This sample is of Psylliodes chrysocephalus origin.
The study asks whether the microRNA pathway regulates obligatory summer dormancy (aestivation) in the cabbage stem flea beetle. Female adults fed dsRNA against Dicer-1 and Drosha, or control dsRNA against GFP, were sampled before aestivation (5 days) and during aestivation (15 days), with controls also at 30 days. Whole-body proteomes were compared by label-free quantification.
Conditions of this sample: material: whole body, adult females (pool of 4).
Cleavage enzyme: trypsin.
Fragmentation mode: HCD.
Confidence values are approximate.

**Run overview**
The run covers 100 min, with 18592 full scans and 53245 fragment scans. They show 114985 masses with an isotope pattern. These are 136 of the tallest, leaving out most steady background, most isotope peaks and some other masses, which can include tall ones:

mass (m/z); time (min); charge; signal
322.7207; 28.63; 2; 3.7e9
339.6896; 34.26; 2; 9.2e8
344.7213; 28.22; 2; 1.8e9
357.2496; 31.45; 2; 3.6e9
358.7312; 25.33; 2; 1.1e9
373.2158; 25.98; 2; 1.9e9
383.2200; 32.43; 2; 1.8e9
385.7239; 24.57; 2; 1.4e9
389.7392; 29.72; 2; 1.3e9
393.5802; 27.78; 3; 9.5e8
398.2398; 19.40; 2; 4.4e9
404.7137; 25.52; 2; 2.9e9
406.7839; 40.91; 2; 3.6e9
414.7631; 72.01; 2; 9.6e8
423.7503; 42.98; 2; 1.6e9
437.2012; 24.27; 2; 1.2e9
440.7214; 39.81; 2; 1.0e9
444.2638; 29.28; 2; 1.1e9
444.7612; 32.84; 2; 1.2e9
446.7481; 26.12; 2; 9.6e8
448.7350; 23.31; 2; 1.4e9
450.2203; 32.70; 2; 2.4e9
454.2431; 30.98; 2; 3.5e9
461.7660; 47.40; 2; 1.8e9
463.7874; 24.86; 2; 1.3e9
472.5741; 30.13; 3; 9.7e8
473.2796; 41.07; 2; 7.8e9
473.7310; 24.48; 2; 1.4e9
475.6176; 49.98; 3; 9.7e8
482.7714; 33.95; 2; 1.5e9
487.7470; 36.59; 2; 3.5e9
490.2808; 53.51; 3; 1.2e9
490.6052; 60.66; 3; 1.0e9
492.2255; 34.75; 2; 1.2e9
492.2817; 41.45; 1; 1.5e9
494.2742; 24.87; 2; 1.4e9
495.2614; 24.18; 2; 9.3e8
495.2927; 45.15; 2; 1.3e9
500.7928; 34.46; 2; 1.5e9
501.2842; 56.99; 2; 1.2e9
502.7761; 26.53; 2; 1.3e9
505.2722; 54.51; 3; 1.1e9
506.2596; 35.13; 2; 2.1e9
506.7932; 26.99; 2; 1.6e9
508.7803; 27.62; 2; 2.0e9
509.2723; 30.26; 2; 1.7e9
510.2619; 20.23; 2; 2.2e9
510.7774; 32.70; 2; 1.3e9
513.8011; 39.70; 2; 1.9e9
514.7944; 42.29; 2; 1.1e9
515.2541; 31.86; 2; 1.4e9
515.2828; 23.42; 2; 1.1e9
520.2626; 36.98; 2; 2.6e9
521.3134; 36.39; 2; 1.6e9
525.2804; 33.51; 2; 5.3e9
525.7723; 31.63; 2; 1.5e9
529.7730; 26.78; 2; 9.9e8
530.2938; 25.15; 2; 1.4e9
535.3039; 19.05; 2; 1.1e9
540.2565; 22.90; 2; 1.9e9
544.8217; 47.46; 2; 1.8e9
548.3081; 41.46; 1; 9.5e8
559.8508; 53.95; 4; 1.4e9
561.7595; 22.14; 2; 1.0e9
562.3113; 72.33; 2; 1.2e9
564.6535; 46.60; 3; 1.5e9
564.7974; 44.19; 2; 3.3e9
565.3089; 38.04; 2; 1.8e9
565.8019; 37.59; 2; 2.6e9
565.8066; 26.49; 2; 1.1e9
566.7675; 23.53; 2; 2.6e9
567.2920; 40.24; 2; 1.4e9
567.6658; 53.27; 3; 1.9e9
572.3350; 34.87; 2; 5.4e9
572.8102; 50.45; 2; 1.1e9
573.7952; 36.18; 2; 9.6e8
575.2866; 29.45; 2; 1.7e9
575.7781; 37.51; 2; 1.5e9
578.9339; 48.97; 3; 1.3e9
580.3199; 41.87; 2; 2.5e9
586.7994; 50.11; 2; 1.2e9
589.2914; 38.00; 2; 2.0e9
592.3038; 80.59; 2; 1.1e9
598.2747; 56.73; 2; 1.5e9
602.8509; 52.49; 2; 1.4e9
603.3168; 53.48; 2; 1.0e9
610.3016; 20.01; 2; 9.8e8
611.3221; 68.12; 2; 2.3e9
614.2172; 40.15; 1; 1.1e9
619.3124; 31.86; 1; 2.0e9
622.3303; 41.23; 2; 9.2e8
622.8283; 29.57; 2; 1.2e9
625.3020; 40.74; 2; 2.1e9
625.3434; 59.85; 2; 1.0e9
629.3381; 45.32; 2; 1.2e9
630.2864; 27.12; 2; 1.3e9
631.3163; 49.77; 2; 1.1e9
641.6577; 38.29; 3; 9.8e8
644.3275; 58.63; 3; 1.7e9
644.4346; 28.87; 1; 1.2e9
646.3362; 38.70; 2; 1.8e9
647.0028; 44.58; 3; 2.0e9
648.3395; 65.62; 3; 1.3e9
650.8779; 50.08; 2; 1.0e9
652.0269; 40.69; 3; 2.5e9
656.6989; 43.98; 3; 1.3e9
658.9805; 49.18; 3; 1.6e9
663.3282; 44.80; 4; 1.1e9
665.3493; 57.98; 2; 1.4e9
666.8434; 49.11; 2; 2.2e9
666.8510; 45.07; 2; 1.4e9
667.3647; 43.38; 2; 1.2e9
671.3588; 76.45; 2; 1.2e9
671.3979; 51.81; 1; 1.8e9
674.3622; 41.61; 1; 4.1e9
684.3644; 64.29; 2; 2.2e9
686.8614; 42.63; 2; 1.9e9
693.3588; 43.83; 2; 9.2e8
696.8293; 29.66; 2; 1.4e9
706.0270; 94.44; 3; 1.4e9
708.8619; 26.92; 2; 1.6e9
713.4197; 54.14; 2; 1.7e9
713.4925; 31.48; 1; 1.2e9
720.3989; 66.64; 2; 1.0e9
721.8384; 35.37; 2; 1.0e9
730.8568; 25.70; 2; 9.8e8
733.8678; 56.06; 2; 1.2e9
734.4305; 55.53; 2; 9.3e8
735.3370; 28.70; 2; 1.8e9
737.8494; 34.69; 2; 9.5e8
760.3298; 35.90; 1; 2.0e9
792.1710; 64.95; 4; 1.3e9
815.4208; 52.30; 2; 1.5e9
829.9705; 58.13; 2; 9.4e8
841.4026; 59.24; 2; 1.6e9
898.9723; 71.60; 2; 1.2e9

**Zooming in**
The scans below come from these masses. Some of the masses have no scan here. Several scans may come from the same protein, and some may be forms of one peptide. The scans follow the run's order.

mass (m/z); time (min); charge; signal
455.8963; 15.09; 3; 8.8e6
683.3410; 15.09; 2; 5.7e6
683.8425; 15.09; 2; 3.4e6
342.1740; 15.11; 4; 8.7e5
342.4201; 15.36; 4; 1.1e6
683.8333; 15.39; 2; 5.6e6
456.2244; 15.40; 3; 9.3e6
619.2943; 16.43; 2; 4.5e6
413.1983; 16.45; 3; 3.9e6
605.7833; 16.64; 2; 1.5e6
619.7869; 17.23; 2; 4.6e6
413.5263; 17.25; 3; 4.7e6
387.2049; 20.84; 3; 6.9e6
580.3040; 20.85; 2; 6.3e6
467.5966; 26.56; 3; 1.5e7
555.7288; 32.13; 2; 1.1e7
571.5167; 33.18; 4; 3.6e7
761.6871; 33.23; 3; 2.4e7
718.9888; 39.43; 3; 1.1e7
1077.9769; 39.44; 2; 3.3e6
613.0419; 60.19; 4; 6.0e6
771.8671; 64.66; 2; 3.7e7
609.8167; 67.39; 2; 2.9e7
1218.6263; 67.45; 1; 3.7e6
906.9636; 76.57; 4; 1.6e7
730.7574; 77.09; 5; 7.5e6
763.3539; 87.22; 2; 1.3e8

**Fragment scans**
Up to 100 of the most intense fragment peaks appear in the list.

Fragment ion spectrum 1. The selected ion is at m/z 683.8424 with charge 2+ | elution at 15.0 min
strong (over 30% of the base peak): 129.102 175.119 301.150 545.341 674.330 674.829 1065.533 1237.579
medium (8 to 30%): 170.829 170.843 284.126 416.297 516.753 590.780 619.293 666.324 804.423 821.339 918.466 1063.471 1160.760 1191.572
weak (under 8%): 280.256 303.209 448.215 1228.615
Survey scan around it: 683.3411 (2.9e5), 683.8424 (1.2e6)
Annotation: y1 +R = 175.12; y2 +K = 303.21; y3 +I = 416.30; y4 +E = 545.34; y7 +GSD = 804.42; y8 +N = 918.47; y9 +F = 1065.53; y10++ +D = 590.78; y11 +G = 1237.58; b3 +KGD = 301.15; b4 +F = 448.22; b6 +NG = 619.29; b8 +SD = 821.34; b10 +EI = 1063.47; b11 +K = 1191.57; b3-NH3 = 284.13; precursor-H2O++ = 674.33; precursor-NH3++ = 674.83
Peptide call: KGDFNGSDEIKR with an M+1 precursor
Confidence: 99%
Source protein: Uncharacterized protein (PSYICH_LOCUS7881, A0A9P0G9J8)

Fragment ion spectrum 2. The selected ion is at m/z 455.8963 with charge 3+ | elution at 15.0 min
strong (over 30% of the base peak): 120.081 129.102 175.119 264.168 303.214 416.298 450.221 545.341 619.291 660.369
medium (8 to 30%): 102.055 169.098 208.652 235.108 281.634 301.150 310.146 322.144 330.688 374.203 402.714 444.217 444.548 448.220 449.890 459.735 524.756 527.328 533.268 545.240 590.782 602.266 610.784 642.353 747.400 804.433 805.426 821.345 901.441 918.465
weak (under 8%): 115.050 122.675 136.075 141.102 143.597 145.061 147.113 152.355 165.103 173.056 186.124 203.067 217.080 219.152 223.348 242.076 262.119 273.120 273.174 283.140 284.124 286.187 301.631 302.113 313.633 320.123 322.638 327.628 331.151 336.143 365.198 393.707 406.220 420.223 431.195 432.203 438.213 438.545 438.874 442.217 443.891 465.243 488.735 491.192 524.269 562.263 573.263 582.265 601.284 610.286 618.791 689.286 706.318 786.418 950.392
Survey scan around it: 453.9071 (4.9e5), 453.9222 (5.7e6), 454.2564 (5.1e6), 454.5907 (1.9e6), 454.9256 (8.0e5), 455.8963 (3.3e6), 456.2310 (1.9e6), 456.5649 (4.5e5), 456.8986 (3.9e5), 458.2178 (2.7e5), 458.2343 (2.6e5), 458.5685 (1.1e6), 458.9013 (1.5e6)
Annotation: y1 +R = 175.12; y2 +K = 303.21; y3 +I = 416.30; y3++ = 208.65; y4 +E = 545.34; y4++ = 273.17; y5 +D = 660.37; y5++ = 330.69; y6 +S = 747.40; y6++ = 374.20; y7++ +G = 402.71; y8 +N = 918.47; y8++ = 459.74; y9++ +F = 533.27; y10++ +D = 590.78; b2 +KG = 186.12; b3 +D = 301.15; b4 +F = 448.22; b5 +N = 562.26; b5++ = 281.63; b6 +G = 619.29; b6++ = 310.15; b7 +S = 706.32; b8 +D = 821.35; b9 +E = 950.39; y2-NH3 = 286.19; y2-NH3++ = 143.60; y4-H2O = 527.33; y4-H2O++ = 264.17; y5-H2O = 642.35; y6-H2O++ = 365.20; y7-H2O = 786.42; y7-H2O++ = 393.71; y8-NH3 = 901.44; y9-H2O++ = 524.27; y9-NH3++ = 524.76; y10-NH3++ = 582.27; y11-H2O++ = 610.29; y11-NH3++ = 610.78; b2-NH3 = 169.10; b3-H2O = 283.14; b3-NH3 = 284.12; b4-NH3 = 431.20; b5-NH3 = 545.24; b5-NH3++ = 273.12; b6-NH3++ = 301.63; b7-NH3 = 689.29; a4 = 420.22; precursor-H2O+++ = 449.89; precursor-NH3+++ = 450.22; internal GS = 145.06; internal GD = 173.06; internal SD = 203.07; internal FN = 262.12; internal GDF = 320.12; imm. E = 102.06; imm. F = 120.08
Peptide call: KGDFNGSDEIKR
Confidence: 99%
Source protein: Uncharacterized protein (PSYICH_LOCUS7881, A0A9P0G9J8)

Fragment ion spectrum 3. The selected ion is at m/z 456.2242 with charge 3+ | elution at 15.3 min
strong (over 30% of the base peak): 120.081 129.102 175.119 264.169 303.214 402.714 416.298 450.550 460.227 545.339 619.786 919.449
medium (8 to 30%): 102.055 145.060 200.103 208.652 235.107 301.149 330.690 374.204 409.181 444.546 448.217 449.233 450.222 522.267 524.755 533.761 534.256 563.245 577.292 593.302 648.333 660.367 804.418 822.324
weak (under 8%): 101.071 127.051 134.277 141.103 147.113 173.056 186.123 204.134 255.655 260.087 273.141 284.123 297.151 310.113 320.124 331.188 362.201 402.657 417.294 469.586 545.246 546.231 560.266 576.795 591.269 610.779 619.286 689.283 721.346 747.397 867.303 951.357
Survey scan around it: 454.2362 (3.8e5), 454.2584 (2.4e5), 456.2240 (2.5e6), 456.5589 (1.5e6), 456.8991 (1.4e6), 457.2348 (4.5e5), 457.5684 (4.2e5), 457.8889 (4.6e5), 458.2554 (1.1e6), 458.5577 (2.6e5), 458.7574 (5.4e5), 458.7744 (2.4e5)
Against scan 2, this peptide measures about 0.98 Da heavier. Recurring here: scan 2's y3, y3++, y4, y5, y5++, y6, y6++ and y7++. Moved by the same mass, divided by the ion's charge: that scan's b5 to 563.25, b8 to 822.32, b9 to 951.36, y8 to 919.45, y8++ to 460.23.
Annotation: y1 +R = 175.12; y2 +K = 303.21; y3 +I = 416.30; y3++ = 208.65; y4 +E = 545.34; y5 +D = 660.37; y5++ = 330.69; y6 +S = 747.40; y6++ = 374.20; y7 +G = 804.42; y7++ = 402.71; y8 +N(+0.98) = 919.45; y8++ = 460.23; y9++ +F = 533.76; y10++ +D = 591.27; y11++ +G = 619.79; b2 +KG = 186.12; b3 +D = 301.15; b4 +F = 448.22; b5 +N(+0.98) = 563.25; b8 +GSD = 822.32; b9 +E = 951.36; y4-H2O++ = 264.17; y9-H2O++ = 524.76; y11-H2O++ = 610.78; b3-NH3 = 284.12; b7-H2O = 689.28; b8-H2O++ = 402.66; precursor-H2O+++ = 450.22; precursor-NH3+++ = 450.55; internal GS-H2O = 127.05; internal GS = 145.06; internal GD = 173.06; internal N(+0.98)GS = 260.09; internal GDF = 320.12; imm. E = 102.06; imm. F = 120.08
Peptide call: KGDFN(+0.98)GSDEIKR
Confidence: 99%
Source protein: Uncharacterized protein (PSYICH_LOCUS7881, A0A9P0G9J8)

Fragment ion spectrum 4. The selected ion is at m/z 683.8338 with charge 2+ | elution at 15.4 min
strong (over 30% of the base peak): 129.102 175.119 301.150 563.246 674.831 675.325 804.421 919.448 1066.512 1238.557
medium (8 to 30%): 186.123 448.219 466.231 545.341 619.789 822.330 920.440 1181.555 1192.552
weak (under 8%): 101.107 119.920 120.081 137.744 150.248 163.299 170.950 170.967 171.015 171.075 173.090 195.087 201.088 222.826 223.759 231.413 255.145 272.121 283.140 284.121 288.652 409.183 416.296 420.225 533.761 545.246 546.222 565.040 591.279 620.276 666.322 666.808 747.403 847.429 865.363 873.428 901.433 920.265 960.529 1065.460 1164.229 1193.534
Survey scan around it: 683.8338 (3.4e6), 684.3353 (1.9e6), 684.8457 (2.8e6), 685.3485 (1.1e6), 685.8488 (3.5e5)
The same neutral mass as scan 3, at another charge and at about the same time. The peaks in common include that scan's y3, y4, y6, y7, y8, y9++, y10++ and y11++.
Annotation: y1 +R = 175.12; y3 +IK = 416.30; y4 +E = 545.34; y6 +SD = 747.40; y7 +G = 804.42; y8 +N(+0.98) = 919.45; y9 +F = 1066.51; y9++ = 533.76; y10 +D = 1181.56; y10++ = 591.28; y11 +G = 1238.56; y11++ = 619.79; b2 +KG = 186.12; b3 +D = 301.15; b4 +F = 448.22; b5 +N(+0.98) = 563.25; b6 +G = 620.28; b8 +SD = 822.33; b11 +EIK = 1192.55; y8-H2O = 901.43; b3-H2O = 283.14; b3-NH3 = 284.12; b5-H2O = 545.25; b5-NH3 = 546.22; a1 = 101.11; a4 = 420.23; precursor-H2O++ = 674.83; precursor-NH3++ = 675.33; imm. F = 120.08
Peptide call: KGDFN(+0.98)GSDEIKR
Confidence: 99%
Source protein: Uncharacterized protein (PSYICH_LOCUS7881, A0A9P0G9J8)

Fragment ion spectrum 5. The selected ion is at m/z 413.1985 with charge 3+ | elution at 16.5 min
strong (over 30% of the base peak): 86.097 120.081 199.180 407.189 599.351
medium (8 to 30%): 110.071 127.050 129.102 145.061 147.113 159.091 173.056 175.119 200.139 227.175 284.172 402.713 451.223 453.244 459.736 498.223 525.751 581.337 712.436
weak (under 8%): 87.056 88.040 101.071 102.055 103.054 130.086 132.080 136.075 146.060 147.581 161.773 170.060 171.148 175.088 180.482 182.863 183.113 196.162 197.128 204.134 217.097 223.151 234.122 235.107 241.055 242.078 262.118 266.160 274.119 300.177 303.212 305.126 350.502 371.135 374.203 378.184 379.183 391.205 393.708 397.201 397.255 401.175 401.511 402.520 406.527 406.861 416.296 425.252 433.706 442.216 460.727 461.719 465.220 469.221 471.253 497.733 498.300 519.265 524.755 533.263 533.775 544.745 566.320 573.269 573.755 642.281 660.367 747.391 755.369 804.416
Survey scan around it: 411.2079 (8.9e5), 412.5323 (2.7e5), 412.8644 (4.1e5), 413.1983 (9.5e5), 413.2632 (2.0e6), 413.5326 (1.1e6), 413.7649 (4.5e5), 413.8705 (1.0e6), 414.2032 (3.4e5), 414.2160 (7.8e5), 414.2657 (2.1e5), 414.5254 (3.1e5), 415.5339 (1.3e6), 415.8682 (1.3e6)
Against scan 2, this peptide measures about 128.09 Da lighter. The peaks in common include scan 2's y2, y3, y5, y6, y6++, y7++, y8++ and y9++. Moved by the same mass: scan 2's b3 to 173.06 (b2 here).
Annotation: y1 +R = 175.12; y2 +K = 303.21; y3 +I = 416.30; y5 +DE = 660.37; y6 +S = 747.39; y6++ = 374.20; y7 +G = 804.42; y7++ = 402.71; y8++ +N = 459.74; y9++ +F = 533.26; b2 +GD = 173.06; y3-NH3++ = 200.14; y7-H2O++ = 393.71; y8-NH3++ = 451.22; y9-NH3++ = 524.76; a2 = 145.06; precursor-H2O+++ = 407.19; imm. L/I = 86.10; imm. N = 87.06; imm. D = 88.04; imm. E = 102.06; imm. F = 120.08
Peptide call: GDFNGSDEIKR
Confidence: 99%
Source protein: Uncharacterized protein (PSYICH_LOCUS7881, A0A9P0G9J8)
Likely interfering peptide: IITTLHK (2+), giving y1 = 147.11; b2 = 227.18; y2 = 284.17; y3 = 397.26; y4 = 498.30; y5 = 599.35; y6 = 712.44

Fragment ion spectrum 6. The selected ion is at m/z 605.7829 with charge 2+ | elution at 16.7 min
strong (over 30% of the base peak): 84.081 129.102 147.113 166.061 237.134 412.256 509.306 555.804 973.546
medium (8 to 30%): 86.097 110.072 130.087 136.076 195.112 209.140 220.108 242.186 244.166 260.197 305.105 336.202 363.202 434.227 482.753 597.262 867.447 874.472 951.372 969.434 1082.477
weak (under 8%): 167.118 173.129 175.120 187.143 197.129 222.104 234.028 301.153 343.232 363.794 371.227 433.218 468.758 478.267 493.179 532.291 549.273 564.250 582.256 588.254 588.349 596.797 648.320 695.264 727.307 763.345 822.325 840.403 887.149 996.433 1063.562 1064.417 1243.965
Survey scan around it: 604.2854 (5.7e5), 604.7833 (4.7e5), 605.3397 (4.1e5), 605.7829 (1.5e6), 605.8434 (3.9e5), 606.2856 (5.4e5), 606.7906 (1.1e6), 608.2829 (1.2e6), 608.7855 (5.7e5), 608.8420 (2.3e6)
Against scan 3, this peptide measures about 156.10 Da lighter. Recurring here: that scan's b3, b8 and b9. Moved by the same mass: scan 3's y2 to 147.11 (y1 here), y3 to 260.20 (y2 here), y7 to 648.32 (y6 here), y8 to 763.35 (y7 here).
Annotation: y1 +K = 147.11; y2 +I = 260.20; y6 = 648.32; y7 +N(+0.98) = 763.35; b3 +KGD = 301.15; b8 = 822.33; b9 +E = 951.37; y1-H2O = 129.10; y1-NH3 = 130.09; y2-H2O = 242.19; y3-H2O = 371.23; imm. K-NH3 = 84.08; imm. L/I = 86.10
Peptide call: KGDFN(+0.98)GSDEIK
Confidence: 98%
Source protein: Uncharacterized protein (PSYICH_LOCUS7881, A0A9P0G9J8)

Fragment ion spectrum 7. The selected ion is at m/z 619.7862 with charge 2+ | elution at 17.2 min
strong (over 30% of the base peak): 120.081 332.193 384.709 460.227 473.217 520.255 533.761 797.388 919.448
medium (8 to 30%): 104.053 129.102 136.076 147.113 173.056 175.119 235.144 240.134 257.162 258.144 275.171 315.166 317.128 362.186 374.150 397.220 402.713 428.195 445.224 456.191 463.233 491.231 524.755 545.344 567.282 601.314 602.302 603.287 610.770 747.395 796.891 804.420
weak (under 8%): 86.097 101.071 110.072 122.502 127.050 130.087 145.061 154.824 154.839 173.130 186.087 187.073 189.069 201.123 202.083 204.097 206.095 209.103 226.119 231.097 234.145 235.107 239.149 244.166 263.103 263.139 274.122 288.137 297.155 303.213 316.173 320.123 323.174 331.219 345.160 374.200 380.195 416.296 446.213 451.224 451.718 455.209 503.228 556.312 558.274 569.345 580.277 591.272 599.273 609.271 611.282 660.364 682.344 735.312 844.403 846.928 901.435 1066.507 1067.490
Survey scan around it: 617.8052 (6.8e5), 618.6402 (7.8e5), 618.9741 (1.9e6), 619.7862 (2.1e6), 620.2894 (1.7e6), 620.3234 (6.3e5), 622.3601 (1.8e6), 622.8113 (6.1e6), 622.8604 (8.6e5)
Relative to scan 5, this peptide measures about 0.98 Da heavier. The peaks in common include scan 5's y1, y2, y3, y5, y6, y6++, y7 and y7++. Shifted by that mass, divided by the ion's charge: scan 5's y8++ to 460.23, y9++ to 533.76.
Annotation: y1 +R = 175.12; y2 +K = 303.21; y3 +I = 416.30; y4 +E = 545.34; y5 +D = 660.36; y6 +S = 747.40; y6++ = 374.20; y7 +G = 804.42; y7++ = 402.71; y8 +N(+0.98) = 919.45; y8++ = 460.23; y9 +F = 1066.51; y9++ = 533.76; y10++ +D = 591.27; b2 +GD = 173.06; b3 +F = 320.12; y8-H2O = 901.44; y8-H2O++ = 451.22; y8-NH3++ = 451.72; y9-H2O++ = 524.76; a2 = 145.06; precursor-H2O++ = 610.77; imm. L/I = 86.10; imm. F = 120.08
Peptide call: GDFN(+0.98)GSDEIKR
Confidence: 99%
Source protein: Uncharacterized protein (PSYICH_LOCUS7881, A0A9P0G9J8)

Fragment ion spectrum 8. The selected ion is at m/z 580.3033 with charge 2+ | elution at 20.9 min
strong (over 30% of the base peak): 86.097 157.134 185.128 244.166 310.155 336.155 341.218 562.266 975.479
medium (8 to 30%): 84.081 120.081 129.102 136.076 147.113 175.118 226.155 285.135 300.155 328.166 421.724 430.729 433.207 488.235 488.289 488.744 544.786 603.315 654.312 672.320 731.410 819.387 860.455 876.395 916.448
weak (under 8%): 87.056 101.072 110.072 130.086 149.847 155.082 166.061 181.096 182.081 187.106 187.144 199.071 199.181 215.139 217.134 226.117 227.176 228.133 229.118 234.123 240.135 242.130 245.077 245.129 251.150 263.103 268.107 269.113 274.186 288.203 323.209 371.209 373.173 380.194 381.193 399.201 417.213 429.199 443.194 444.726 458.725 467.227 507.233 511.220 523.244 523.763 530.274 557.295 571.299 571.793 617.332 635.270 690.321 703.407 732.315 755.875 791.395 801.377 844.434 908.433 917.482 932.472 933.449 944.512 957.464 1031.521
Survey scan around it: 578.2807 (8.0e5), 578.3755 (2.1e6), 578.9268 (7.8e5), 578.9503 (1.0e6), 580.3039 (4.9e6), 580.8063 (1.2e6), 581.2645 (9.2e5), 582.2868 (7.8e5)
Annotation: y1 +K = 147.11; y2 +P = 244.17; y3 +P = 341.22; y4 +F = 488.29; y5 +D = 603.32; y6 +K = 731.41; y7 +E = 860.46; y7++ = 430.73; y8 +D = 975.48; y9++ +L = 544.79; b2 +AL = 185.13; b3 +D = 300.16; b4 +E = 429.20; b5 +K = 557.30; b6 +D = 672.32; b7 +F = 819.39; b8 +P = 916.45; b8++ = 458.73; y1-H2O = 129.10; y1-NH3 = 130.09; y2-H2O = 226.16; y3-H2O = 323.21; y7-H2O++ = 421.72; y8-H2O = 957.46; b6-H2O = 654.31; b7-H2O = 801.38; a2 = 157.13; a7 = 791.40; precursor-H2O++ = 571.30; precursor-NH3++ = 571.79; internal FP-CO = 217.13; internal LD = 229.12; internal DE = 245.08; internal FP = 245.13; internal DF = 263.10; internal DEK = 373.17; imm. K-NH3 = 84.08; imm. L/I = 86.10; imm. F = 120.08
Peptide call: ALDEKDFPPK
Confidence: 99%
Source protein: Uncharacterized protein (PSYICH_LOCUS7881, A0A9P0G9J8)

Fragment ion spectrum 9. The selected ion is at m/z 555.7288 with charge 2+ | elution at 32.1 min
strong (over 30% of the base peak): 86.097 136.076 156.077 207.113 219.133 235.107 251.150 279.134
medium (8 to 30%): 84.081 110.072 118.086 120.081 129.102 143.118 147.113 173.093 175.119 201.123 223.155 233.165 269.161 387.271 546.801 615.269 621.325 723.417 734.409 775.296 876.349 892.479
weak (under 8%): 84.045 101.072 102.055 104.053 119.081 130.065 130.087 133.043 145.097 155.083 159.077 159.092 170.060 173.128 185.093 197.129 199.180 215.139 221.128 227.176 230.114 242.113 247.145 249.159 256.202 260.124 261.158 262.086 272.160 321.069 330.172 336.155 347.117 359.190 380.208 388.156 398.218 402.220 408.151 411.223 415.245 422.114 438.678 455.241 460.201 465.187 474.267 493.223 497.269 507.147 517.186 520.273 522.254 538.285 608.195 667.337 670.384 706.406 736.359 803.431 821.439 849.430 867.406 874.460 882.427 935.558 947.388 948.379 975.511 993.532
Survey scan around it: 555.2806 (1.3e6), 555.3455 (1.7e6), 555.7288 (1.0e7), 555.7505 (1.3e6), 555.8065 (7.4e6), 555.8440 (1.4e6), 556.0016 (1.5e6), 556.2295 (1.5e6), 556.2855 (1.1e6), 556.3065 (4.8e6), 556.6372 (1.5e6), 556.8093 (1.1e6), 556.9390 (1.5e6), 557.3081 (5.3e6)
Annotation: y1 +H = 156.08; y2 +L = 269.16; y3 +W = 455.24; y4 +C(+57.02) = 615.27; y5 +C(+57.02) = 775.30; y5++ = 388.16; y6 +T = 876.35; y6++ = 438.68; y7 +A = 947.39; b2 +YA = 235.11; b3 +T = 336.16; y2-H2O = 251.15; y7-H2O++ = 465.19; a2 = 207.11; internal TC(+57.02)C(+57.02) = 422.11; internal C(+57.02)WL = 460.20; internal C(+57.02)C(+57.02)W = 507.15; internal TC(+57.02)C(+57.02)W = 608.20; imm. L/I = 86.10; imm. H = 110.07; imm. C(cam) = 133.04; imm. Y = 136.08; imm. W = 159.09
Peptide call: YATC(+57.02)C(+57.02)WLH
Confidence: 99%
Source protein: Uncharacterized protein (PSYICH_LOCUS7881, A0A9P0G9J8)

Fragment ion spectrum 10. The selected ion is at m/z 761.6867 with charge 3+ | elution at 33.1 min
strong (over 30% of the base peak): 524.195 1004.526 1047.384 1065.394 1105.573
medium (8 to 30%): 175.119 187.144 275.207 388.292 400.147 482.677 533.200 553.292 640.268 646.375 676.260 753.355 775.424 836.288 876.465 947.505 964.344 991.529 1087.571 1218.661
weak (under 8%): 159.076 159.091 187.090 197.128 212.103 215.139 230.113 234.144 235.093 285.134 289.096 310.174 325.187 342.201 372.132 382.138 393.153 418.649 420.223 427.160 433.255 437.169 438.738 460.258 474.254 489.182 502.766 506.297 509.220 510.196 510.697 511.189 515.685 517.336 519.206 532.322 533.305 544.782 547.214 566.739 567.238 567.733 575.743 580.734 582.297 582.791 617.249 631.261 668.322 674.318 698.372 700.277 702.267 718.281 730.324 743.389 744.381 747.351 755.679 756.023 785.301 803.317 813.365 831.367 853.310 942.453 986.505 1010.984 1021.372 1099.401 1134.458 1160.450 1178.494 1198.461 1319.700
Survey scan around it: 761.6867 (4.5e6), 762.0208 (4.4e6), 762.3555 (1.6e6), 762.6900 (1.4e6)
Annotation: y2 +KK = 275.21; y3 +I = 388.29; y4 +E = 517.34; y5 +E = 646.38; y6 +E = 775.42; y7 +T = 876.47; y7++ = 438.74; y8 +A = 947.51; y8++ = 474.25; y9 +G = 1004.53; y9++ = 502.77; y10 +T = 1105.57; y10++ = 553.29; y11 +I = 1218.66; y12 +T = 1319.70; y16++ = 942.45; y17++ +H = 1010.98; b3 +MMH = 400.15; b4 +F = 547.21; b5 +E = 676.26; b6 +C(+57.02) = 836.29; b6++ = 418.65; b7 +Q = 964.34; b7++ = 482.68; b8 +T = 1065.39; b8++ = 533.20; b10++ +IT = 640.27; y9-H2O = 986.51; y10-H2O = 1087.57; y10-NH3++ = 544.78; b3-H2O = 382.14; b8-H2O = 1047.38; b8-H2O++ = 524.20; b9-H2O++ = 580.73; b10-H2O++ = 631.26; a2 = 235.09; precursor-H2O+++ = 755.68; internal TG = 159.08; internal TI-CO = 187.14; internal TI-H2O = 197.13; internal QT-H2O = 212.10; internal TI = 215.14; internal QT = 230.11; internal HF = 285.13; internal C(+57.02)Q = 289.10; internal TEEE = 489.18
Peptide call: MMHFEC(+57.02)QTITGATEEEIKK
Confidence: 99%
Source protein: Uncharacterized protein (PSYICH_LOCUS7881, A0A9P0G9J8)

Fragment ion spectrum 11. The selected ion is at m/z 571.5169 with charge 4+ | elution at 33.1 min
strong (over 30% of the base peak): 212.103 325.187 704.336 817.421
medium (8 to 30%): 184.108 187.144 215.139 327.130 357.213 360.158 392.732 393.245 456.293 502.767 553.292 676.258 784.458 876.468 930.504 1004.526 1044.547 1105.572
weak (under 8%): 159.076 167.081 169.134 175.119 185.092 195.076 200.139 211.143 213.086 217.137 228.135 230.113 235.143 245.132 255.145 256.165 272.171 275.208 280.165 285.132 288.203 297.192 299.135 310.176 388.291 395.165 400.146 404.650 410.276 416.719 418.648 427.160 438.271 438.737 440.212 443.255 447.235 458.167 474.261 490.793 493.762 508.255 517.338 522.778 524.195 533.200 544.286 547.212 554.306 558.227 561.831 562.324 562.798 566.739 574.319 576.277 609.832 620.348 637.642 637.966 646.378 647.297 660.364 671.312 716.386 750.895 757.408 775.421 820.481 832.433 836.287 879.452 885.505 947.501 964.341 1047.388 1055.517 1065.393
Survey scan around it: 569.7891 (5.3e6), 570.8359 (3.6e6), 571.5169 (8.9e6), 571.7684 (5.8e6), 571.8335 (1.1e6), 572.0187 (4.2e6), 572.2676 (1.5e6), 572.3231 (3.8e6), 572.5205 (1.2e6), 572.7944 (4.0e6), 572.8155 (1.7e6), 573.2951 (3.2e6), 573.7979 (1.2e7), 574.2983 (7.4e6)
Same neutral mass as scan 10, in a different charge state and at about the same time. Recurring here: scan 10's y7, y7++, y8, y8++, y9, y9++, y10 and y10++.
Annotation: y2 +KK = 275.21; y3 +I = 388.29; y4 +E = 517.34; y5 +E = 646.38; y6 +E = 775.42; y7 +T = 876.47; y7++ = 438.74; y8 +A = 947.50; y8++ = 474.26; y9 +G = 1004.53; y9++ = 502.77; y10 +T = 1105.57; y10++ = 553.29; y11++ +I = 609.83; y12++ +T = 660.36; b3 +MMH = 400.15; b4 +F = 547.21; b5 +E = 676.26; b6 +C(+57.02) = 836.29; b6++ = 418.65; b7 +Q = 964.34; b8 +T = 1065.39; b8++ = 533.20; y6-H2O = 757.41; y9-H2O++ = 493.76; y10-H2O++ = 544.29; b8-H2O = 1047.39; b8-H2O++ = 524.20; internal TGA-H2O = 212.10; internal TGA = 230.11
Peptide call: MMHFEC(+57.02)QTITGATEEEIKK
Confidence: 99%
Source protein: Uncharacterized protein (PSYICH_LOCUS7881, A0A9P0G9J8)

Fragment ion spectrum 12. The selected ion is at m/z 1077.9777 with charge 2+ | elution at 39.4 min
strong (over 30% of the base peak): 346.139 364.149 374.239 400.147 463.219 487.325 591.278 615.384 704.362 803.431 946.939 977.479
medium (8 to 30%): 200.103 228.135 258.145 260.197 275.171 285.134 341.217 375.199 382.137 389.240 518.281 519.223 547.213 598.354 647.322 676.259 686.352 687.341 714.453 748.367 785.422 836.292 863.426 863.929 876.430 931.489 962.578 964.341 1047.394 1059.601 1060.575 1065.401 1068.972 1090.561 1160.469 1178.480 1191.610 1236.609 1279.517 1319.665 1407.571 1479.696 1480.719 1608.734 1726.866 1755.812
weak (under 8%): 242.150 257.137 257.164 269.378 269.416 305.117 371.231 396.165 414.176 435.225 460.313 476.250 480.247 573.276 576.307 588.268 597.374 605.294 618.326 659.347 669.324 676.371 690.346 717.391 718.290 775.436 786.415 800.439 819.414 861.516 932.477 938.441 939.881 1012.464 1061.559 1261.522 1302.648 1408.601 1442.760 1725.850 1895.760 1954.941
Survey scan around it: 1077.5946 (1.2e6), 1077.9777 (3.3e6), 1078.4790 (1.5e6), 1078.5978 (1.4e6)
Against scan 10, the neutral mass is about 128.10 Da lighter. Shared peaks include scan 10's b3, b4, b5, b6, b7 and b8. Moved by the same mass: that scan's y3 to 260.20 (y2 here), y4 to 389.24 (y3 here), y5 to 518.28 (y4 here), y6 to 647.32 (y5 here), y7 to 748.37 (y6 here).
Annotation: y2 +IK = 260.20; y3 +E = 389.24; y4 +E = 518.28; y5 +E = 647.32; y6 +T = 748.37; y7 +A = 819.41; y8 +G = 876.43; y9 +T = 977.48; y10 +I = 1090.56; y11 +T = 1191.61; y12 +Q = 1319.67; y13 +C(+57.02) = 1479.70; y14 +E = 1608.73; y15 +F = 1755.81; y16++ +H = 946.94; y17++ +M = 1012.46; b3 +MMH = 400.15; b4 +F = 547.21; b5 +E = 676.26; b6 +C(+57.02) = 836.29; b7 +Q = 964.34; b8 +T = 1065.40; b9 +I = 1178.48; b10 +T = 1279.52; b12 +GA = 1407.57; b16 = 1895.76; y3-H2O = 371.23; y12-NH3 = 1302.65; b3-H2O = 382.14; b8-H2O = 1047.39; b9-H2O = 1160.47; b10-H2O = 1261.52; b16-NH3++ = 939.88; a4 = 519.22; precursor-H2O++ = 1068.97; internal HFE-H2O = 396.17; internal HFE = 414.18
Peptide call: MMHFEC(+57.02)QTITGATEEEIK
Confidence: 99%
Source protein: Uncharacterized protein (PSYICH_LOCUS7881, A0A9P0G9J8)

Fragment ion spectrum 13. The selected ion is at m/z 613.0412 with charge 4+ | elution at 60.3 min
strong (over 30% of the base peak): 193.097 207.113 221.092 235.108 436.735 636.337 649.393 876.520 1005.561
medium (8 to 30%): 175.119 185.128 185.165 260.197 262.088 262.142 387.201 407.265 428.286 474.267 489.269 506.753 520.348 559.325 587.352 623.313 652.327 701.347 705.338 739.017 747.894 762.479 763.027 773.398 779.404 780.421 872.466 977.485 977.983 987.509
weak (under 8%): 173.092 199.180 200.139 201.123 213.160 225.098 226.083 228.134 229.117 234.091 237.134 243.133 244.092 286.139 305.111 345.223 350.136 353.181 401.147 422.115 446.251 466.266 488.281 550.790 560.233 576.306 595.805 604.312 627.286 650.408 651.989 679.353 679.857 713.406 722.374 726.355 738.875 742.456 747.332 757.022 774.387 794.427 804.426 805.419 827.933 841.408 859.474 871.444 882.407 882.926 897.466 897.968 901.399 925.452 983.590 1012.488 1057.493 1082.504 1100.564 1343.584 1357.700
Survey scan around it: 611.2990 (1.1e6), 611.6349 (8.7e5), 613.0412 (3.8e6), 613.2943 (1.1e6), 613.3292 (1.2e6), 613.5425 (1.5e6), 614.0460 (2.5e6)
Annotation: y2 +DK = 262.14; y4 +NI = 489.27; y5 +F = 636.34; y6 +H = 773.40; y6++ = 387.20; y7 +V = 872.47; y7++ = 436.74; y8 +D = 987.51; y9 +L = 1100.56; y9++ = 550.79; y12 +SGL = 1357.70; y12++ = 679.35; y13++ +H = 747.89; y14++ +L = 804.43; y15++ +W = 897.47; y16++ +C(+57.02) = 977.49; y16+++ = 651.99; y17++ +C(+57.02) = 1057.49; y17+++ = 705.34; y18+++ +T = 739.02; b2 +YA = 235.11; y13-H2O++ = 738.88; a2 = 207.11; internal TC(+57.02)C(+57.02) = 422.12; y16+++ iso1 = 652.33; y12++ iso1 = 679.86; y16++ iso1 = 977.98
Peptide call: YATC(+57.02)C(+57.02)WLHSGLLDVHFNIDK
Confidence: 99%
Source protein: Uncharacterized protein (PSYICH_LOCUS7881, A0A9P0G9J8)

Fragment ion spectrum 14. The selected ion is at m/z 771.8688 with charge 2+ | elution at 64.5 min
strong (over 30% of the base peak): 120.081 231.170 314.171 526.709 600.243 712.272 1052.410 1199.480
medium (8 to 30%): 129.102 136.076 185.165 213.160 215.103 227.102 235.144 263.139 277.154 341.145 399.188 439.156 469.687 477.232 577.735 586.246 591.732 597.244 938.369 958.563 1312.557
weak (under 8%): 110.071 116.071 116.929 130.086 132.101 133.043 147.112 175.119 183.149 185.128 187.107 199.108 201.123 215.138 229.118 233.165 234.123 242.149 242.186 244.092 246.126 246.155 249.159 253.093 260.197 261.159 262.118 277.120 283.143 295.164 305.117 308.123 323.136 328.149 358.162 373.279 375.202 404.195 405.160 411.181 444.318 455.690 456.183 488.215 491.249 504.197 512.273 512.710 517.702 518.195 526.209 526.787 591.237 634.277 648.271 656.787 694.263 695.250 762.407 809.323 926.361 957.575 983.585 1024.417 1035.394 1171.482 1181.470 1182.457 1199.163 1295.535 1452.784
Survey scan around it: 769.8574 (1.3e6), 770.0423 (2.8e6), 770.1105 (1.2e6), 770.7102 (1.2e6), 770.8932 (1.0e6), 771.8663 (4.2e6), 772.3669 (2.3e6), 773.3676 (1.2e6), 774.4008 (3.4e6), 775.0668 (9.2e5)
Annotation: y1 +L = 132.10; y2 +V = 231.17; b3 +C(+57.02)IH = 411.18; b4 +D = 526.21; b5 +A = 597.24; b6 +D = 712.27; b7 +P = 809.32; b8 +E = 938.37; b8++ = 469.69; b9 +N = 1052.41; b9++ = 526.71; b10 +F = 1199.48; b10++ = 600.24; b11 +I = 1312.56; b11++ = 656.79; y2-H2O = 213.16; b6-H2O = 694.26; b9-H2O++ = 517.70; b9-NH3++ = 518.20; b10-H2O = 1181.47; b10-NH3 = 1182.46; b10-H2O++ = 591.24; b10-NH3++ = 591.73; b11-NH3 = 1295.54; b11-NH3++ = 648.27; a1 = 133.04; a2 = 246.13; a9 = 1024.42; a10 = 1171.48; internal PE-CO = 199.11; internal PE = 227.10; internal FI-CO = 233.17; internal NF-CO = 234.12; internal EN = 244.09; internal HD = 253.09; internal FI = 261.16; internal NF = 262.12; internal PEN-H2O = 323.14; internal PEN = 341.15; internal NFI = 375.20; internal HDAD = 439.16; internal PENF = 488.22; imm. H = 110.07; imm. F = 120.08
Peptide call: C(+57.02)IHDADPENFIVL
Confidence: 99%
Source protein: Uncharacterized protein (PSYICH_LOCUS7881, A0A9P0G9J8)

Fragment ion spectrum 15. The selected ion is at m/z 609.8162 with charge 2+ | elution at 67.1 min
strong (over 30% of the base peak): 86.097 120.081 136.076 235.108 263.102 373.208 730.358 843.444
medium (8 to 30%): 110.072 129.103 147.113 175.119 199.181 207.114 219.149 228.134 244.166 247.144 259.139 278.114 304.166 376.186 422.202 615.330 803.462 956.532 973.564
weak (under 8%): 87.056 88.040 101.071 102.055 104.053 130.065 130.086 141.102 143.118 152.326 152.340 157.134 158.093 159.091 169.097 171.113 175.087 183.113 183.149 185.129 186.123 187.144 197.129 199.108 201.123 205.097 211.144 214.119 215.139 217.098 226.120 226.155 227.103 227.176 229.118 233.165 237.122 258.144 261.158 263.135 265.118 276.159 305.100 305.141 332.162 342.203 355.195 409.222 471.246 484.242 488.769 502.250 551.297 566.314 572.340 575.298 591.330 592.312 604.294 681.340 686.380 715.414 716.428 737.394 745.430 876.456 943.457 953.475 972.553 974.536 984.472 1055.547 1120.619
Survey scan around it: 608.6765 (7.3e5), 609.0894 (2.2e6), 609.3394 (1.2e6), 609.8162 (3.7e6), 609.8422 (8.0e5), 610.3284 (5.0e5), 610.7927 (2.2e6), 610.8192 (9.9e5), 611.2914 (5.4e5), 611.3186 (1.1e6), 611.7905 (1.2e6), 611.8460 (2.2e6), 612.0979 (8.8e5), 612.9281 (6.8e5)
Annotation: y1 +K = 147.11; y2 +E = 276.16; y3 +P = 373.21; y4 +E = 502.25; y5 +I = 615.33; y6 +D = 730.36; y7 +L = 843.44; y8 +L = 956.53; b2 +DF = 263.10; b3 +L = 376.19; b5 +LD = 604.29; y1-H2O = 129.10; y1-NH3 = 130.09; y2-H2O = 258.14; y3-H2O = 355.20; y4-H2O = 484.24; a1 = 88.04; a2 = 235.11; internal EP-CO = 199.11; internal LL-CO = 199.18; internal LD-CO = 201.12; internal EP = 227.10; internal LL = 227.18; internal LD = 229.12; internal FL-CO = 233.17; internal FL = 261.16; internal LLD = 342.20; internal LDIE = 471.25; imm. L/I = 86.10; imm. E = 102.06; imm. F = 120.08
Peptide call: DFLLDIEPEK
Confidence: 99%
Source protein: Uncharacterized protein (PSYICH_LOCUS7881, A0A9P0G9J8)

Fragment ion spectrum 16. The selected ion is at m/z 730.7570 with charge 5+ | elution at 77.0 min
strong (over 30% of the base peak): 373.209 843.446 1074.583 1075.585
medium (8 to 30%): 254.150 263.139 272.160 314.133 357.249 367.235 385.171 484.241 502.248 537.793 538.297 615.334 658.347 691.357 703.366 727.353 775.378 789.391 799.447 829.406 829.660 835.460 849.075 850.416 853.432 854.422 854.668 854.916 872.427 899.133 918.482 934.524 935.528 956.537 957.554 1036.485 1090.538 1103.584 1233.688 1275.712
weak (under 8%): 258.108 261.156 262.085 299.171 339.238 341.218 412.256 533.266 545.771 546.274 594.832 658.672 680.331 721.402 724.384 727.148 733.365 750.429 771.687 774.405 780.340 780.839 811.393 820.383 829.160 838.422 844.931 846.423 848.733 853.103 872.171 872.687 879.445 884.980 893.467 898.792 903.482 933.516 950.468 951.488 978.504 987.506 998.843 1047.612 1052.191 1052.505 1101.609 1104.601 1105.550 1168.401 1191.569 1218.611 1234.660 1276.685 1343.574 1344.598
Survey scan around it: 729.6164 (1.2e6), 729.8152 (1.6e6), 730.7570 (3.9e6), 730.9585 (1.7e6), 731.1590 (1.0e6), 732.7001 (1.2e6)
Annotation: y3 +PEK = 373.21; y4 +E = 502.25; y5 +I = 615.33; y7 +LD = 843.45; y8 +L = 956.54; y9 +F = 1103.58; y10 +D = 1218.61; y14++ = 844.93; y15++ +F = 918.48; y16+++ +H = 658.35; y17+++ +V = 691.36; y22+++ = 853.10; y23+++ +H = 898.79; y4-H2O = 484.24; y5-H2O++ = 299.17; y16-NH3++ = 978.50; b13-H2O++ = 780.34; precursor-NH3^5 = 727.15; precursor-NH3^5 iso1 = 727.35; b13-H2O++ iso1 = 780.84; y22+++ iso1 = 853.43; y23+++ iso1 = 899.13
Peptide call: YATC(+57.02)C(+57.02)WLHSGLLDVHFNIDKDFLLDIEPEK with an M+1 precursor
Confidence: 90%
Source protein: Uncharacterized protein (PSYICH_LOCUS7881, A0A9P0G9J8)

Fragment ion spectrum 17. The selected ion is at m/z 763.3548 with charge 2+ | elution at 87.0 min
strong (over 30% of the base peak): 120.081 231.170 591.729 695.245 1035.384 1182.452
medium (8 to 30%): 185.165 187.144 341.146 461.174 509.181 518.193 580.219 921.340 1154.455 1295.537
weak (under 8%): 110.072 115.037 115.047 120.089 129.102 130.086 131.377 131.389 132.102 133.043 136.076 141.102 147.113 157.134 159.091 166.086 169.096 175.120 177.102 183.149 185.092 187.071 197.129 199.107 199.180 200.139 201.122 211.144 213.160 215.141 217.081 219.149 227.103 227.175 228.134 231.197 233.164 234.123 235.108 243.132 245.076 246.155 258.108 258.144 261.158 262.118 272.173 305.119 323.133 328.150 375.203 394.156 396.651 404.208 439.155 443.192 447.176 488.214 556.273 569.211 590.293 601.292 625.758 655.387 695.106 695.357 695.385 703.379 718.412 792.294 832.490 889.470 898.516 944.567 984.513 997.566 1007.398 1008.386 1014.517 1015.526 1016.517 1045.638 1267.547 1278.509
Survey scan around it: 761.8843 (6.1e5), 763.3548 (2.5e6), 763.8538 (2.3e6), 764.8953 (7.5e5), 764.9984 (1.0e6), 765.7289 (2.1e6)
Against scan 14, the neutral mass is about 17.03 Da lighter. The peaks in common include that scan's y1 and y2. Moved by the same mass: that scan's b3 to 394.16, b4 to 509.18, b5 to 580.22, b6 to 695.25, b7 to 792.29.
Annotation: y1 +L = 132.10; y2 +V = 231.17; b3 +C(+39.99)IH = 394.16; b4 +D = 509.18; b5 +A = 580.22; b6 +D = 695.25; b7 +P = 792.29; b7++ = 396.65; b8 +E = 921.34; b8++ = 461.17; b9 +N = 1035.38; b9++ = 518.19; b10 +F = 1182.45; b10++ = 591.73; b11 +I = 1295.54; y2-H2O = 213.16; b11-NH3 = 1278.51; a10 = 1154.46; a11 = 1267.55; internal DA = 187.07; internal PE-CO = 199.11; internal PE = 227.10; internal FI-CO = 233.16; internal NF-CO = 234.12; internal FI = 261.16; internal NF = 262.12; internal PEN-H2O = 323.13; internal PEN = 341.15; internal NFI = 375.20; internal HDAD = 439.16; internal PENF = 488.21; imm. H = 110.07; imm. F = 120.08
Peptide call: C(+39.99)IHDADPENFIVL
Confidence: 70%
Source protein: Uncharacterized protein (PSYICH_LOCUS7881, A0A9P0G9J8), if the peptide is right

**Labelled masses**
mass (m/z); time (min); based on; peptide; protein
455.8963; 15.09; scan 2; KGDFNGSDEIKR; Uncharacterized protein (A0A9P0G9J8)
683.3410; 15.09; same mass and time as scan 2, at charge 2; KGDFNGSDEIKR; Uncharacterized protein (A0A9P0G9J8)
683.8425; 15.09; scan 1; KGDFNGSDEIKR with an M+1 precursor; Uncharacterized protein (A0A9P0G9J8)
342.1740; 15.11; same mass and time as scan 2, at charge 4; KGDFNGSDEIKR; Uncharacterized protein (A0A9P0G9J8)
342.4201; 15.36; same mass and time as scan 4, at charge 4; KGDFN(+0.98)GSDEIKR; Uncharacterized protein (A0A9P0G9J8)
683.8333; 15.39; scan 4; KGDFN(+0.98)GSDEIKR; Uncharacterized protein (A0A9P0G9J8)
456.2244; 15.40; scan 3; KGDFN(+0.98)GSDEIKR; Uncharacterized protein (A0A9P0G9J8)
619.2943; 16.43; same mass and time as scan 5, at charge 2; GDFNGSDEIKR; Uncharacterized protein (A0A9P0G9J8)
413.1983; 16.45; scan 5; GDFNGSDEIKR; Uncharacterized protein (A0A9P0G9J8)
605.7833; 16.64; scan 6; KGDFN(+0.98)GSDEIK; Uncharacterized protein (A0A9P0G9J8)
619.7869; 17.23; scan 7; GDFN(+0.98)GSDEIKR; Uncharacterized protein (A0A9P0G9J8)
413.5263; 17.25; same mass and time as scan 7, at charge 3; GDFN(+0.98)GSDEIKR; Uncharacterized protein (A0A9P0G9J8)
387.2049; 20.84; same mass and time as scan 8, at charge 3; ALDEKDFPPK; Uncharacterized protein (A0A9P0G9J8)
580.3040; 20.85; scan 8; ALDEKDFPPK; Uncharacterized protein (A0A9P0G9J8)
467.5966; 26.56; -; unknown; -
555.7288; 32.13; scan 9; YATC(+57.02)C(+57.02)WLH; Uncharacterized protein (A0A9P0G9J8)
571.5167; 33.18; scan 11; MMHFEC(+57.02)QTITGATEEEIKK; Uncharacterized protein (A0A9P0G9J8)
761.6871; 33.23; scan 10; MMHFEC(+57.02)QTITGATEEEIKK; Uncharacterized protein (A0A9P0G9J8)
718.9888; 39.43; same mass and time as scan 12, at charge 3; MMHFEC(+57.02)QTITGATEEEIK; Uncharacterized protein (A0A9P0G9J8)
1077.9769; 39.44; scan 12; MMHFEC(+57.02)QTITGATEEEIK; Uncharacterized protein (A0A9P0G9J8)
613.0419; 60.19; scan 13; YATC(+57.02)C(+57.02)WLHSGLLDVHFNIDK; Uncharacterized protein (A0A9P0G9J8)
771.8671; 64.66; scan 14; C(+57.02)IHDADPENFIVL; Uncharacterized protein (A0A9P0G9J8)
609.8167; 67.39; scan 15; DFLLDIEPEK; Uncharacterized protein (A0A9P0G9J8)
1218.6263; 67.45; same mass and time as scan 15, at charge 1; DFLLDIEPEK; Uncharacterized protein (A0A9P0G9J8)
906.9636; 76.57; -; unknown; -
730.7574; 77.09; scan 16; YATC(+57.02)C(+57.02)WLHSGLLDVHFNIDKDFLLDIEPEK with an M+1 precursor; Uncharacterized protein (A0A9P0G9J8)
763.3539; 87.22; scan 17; C(+39.99)IHDADPENFIVL (uncertain); Uncharacterized protein (A0A9P0G9J8), if the peptide is right

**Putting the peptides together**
- Scans 1, 2, 3, 4, 5, 6, 7, 8, 9, 10, 11, 12, 13, 14, 15 and 16: 11 peptides of Uncharacterized protein (PSYICH_LOCUS7881, A0A9P0G9J8). These scans cover residues 17-26, 33-51, 54-95 and 129-141 of its 141 residues. Scan 17 may belong here too.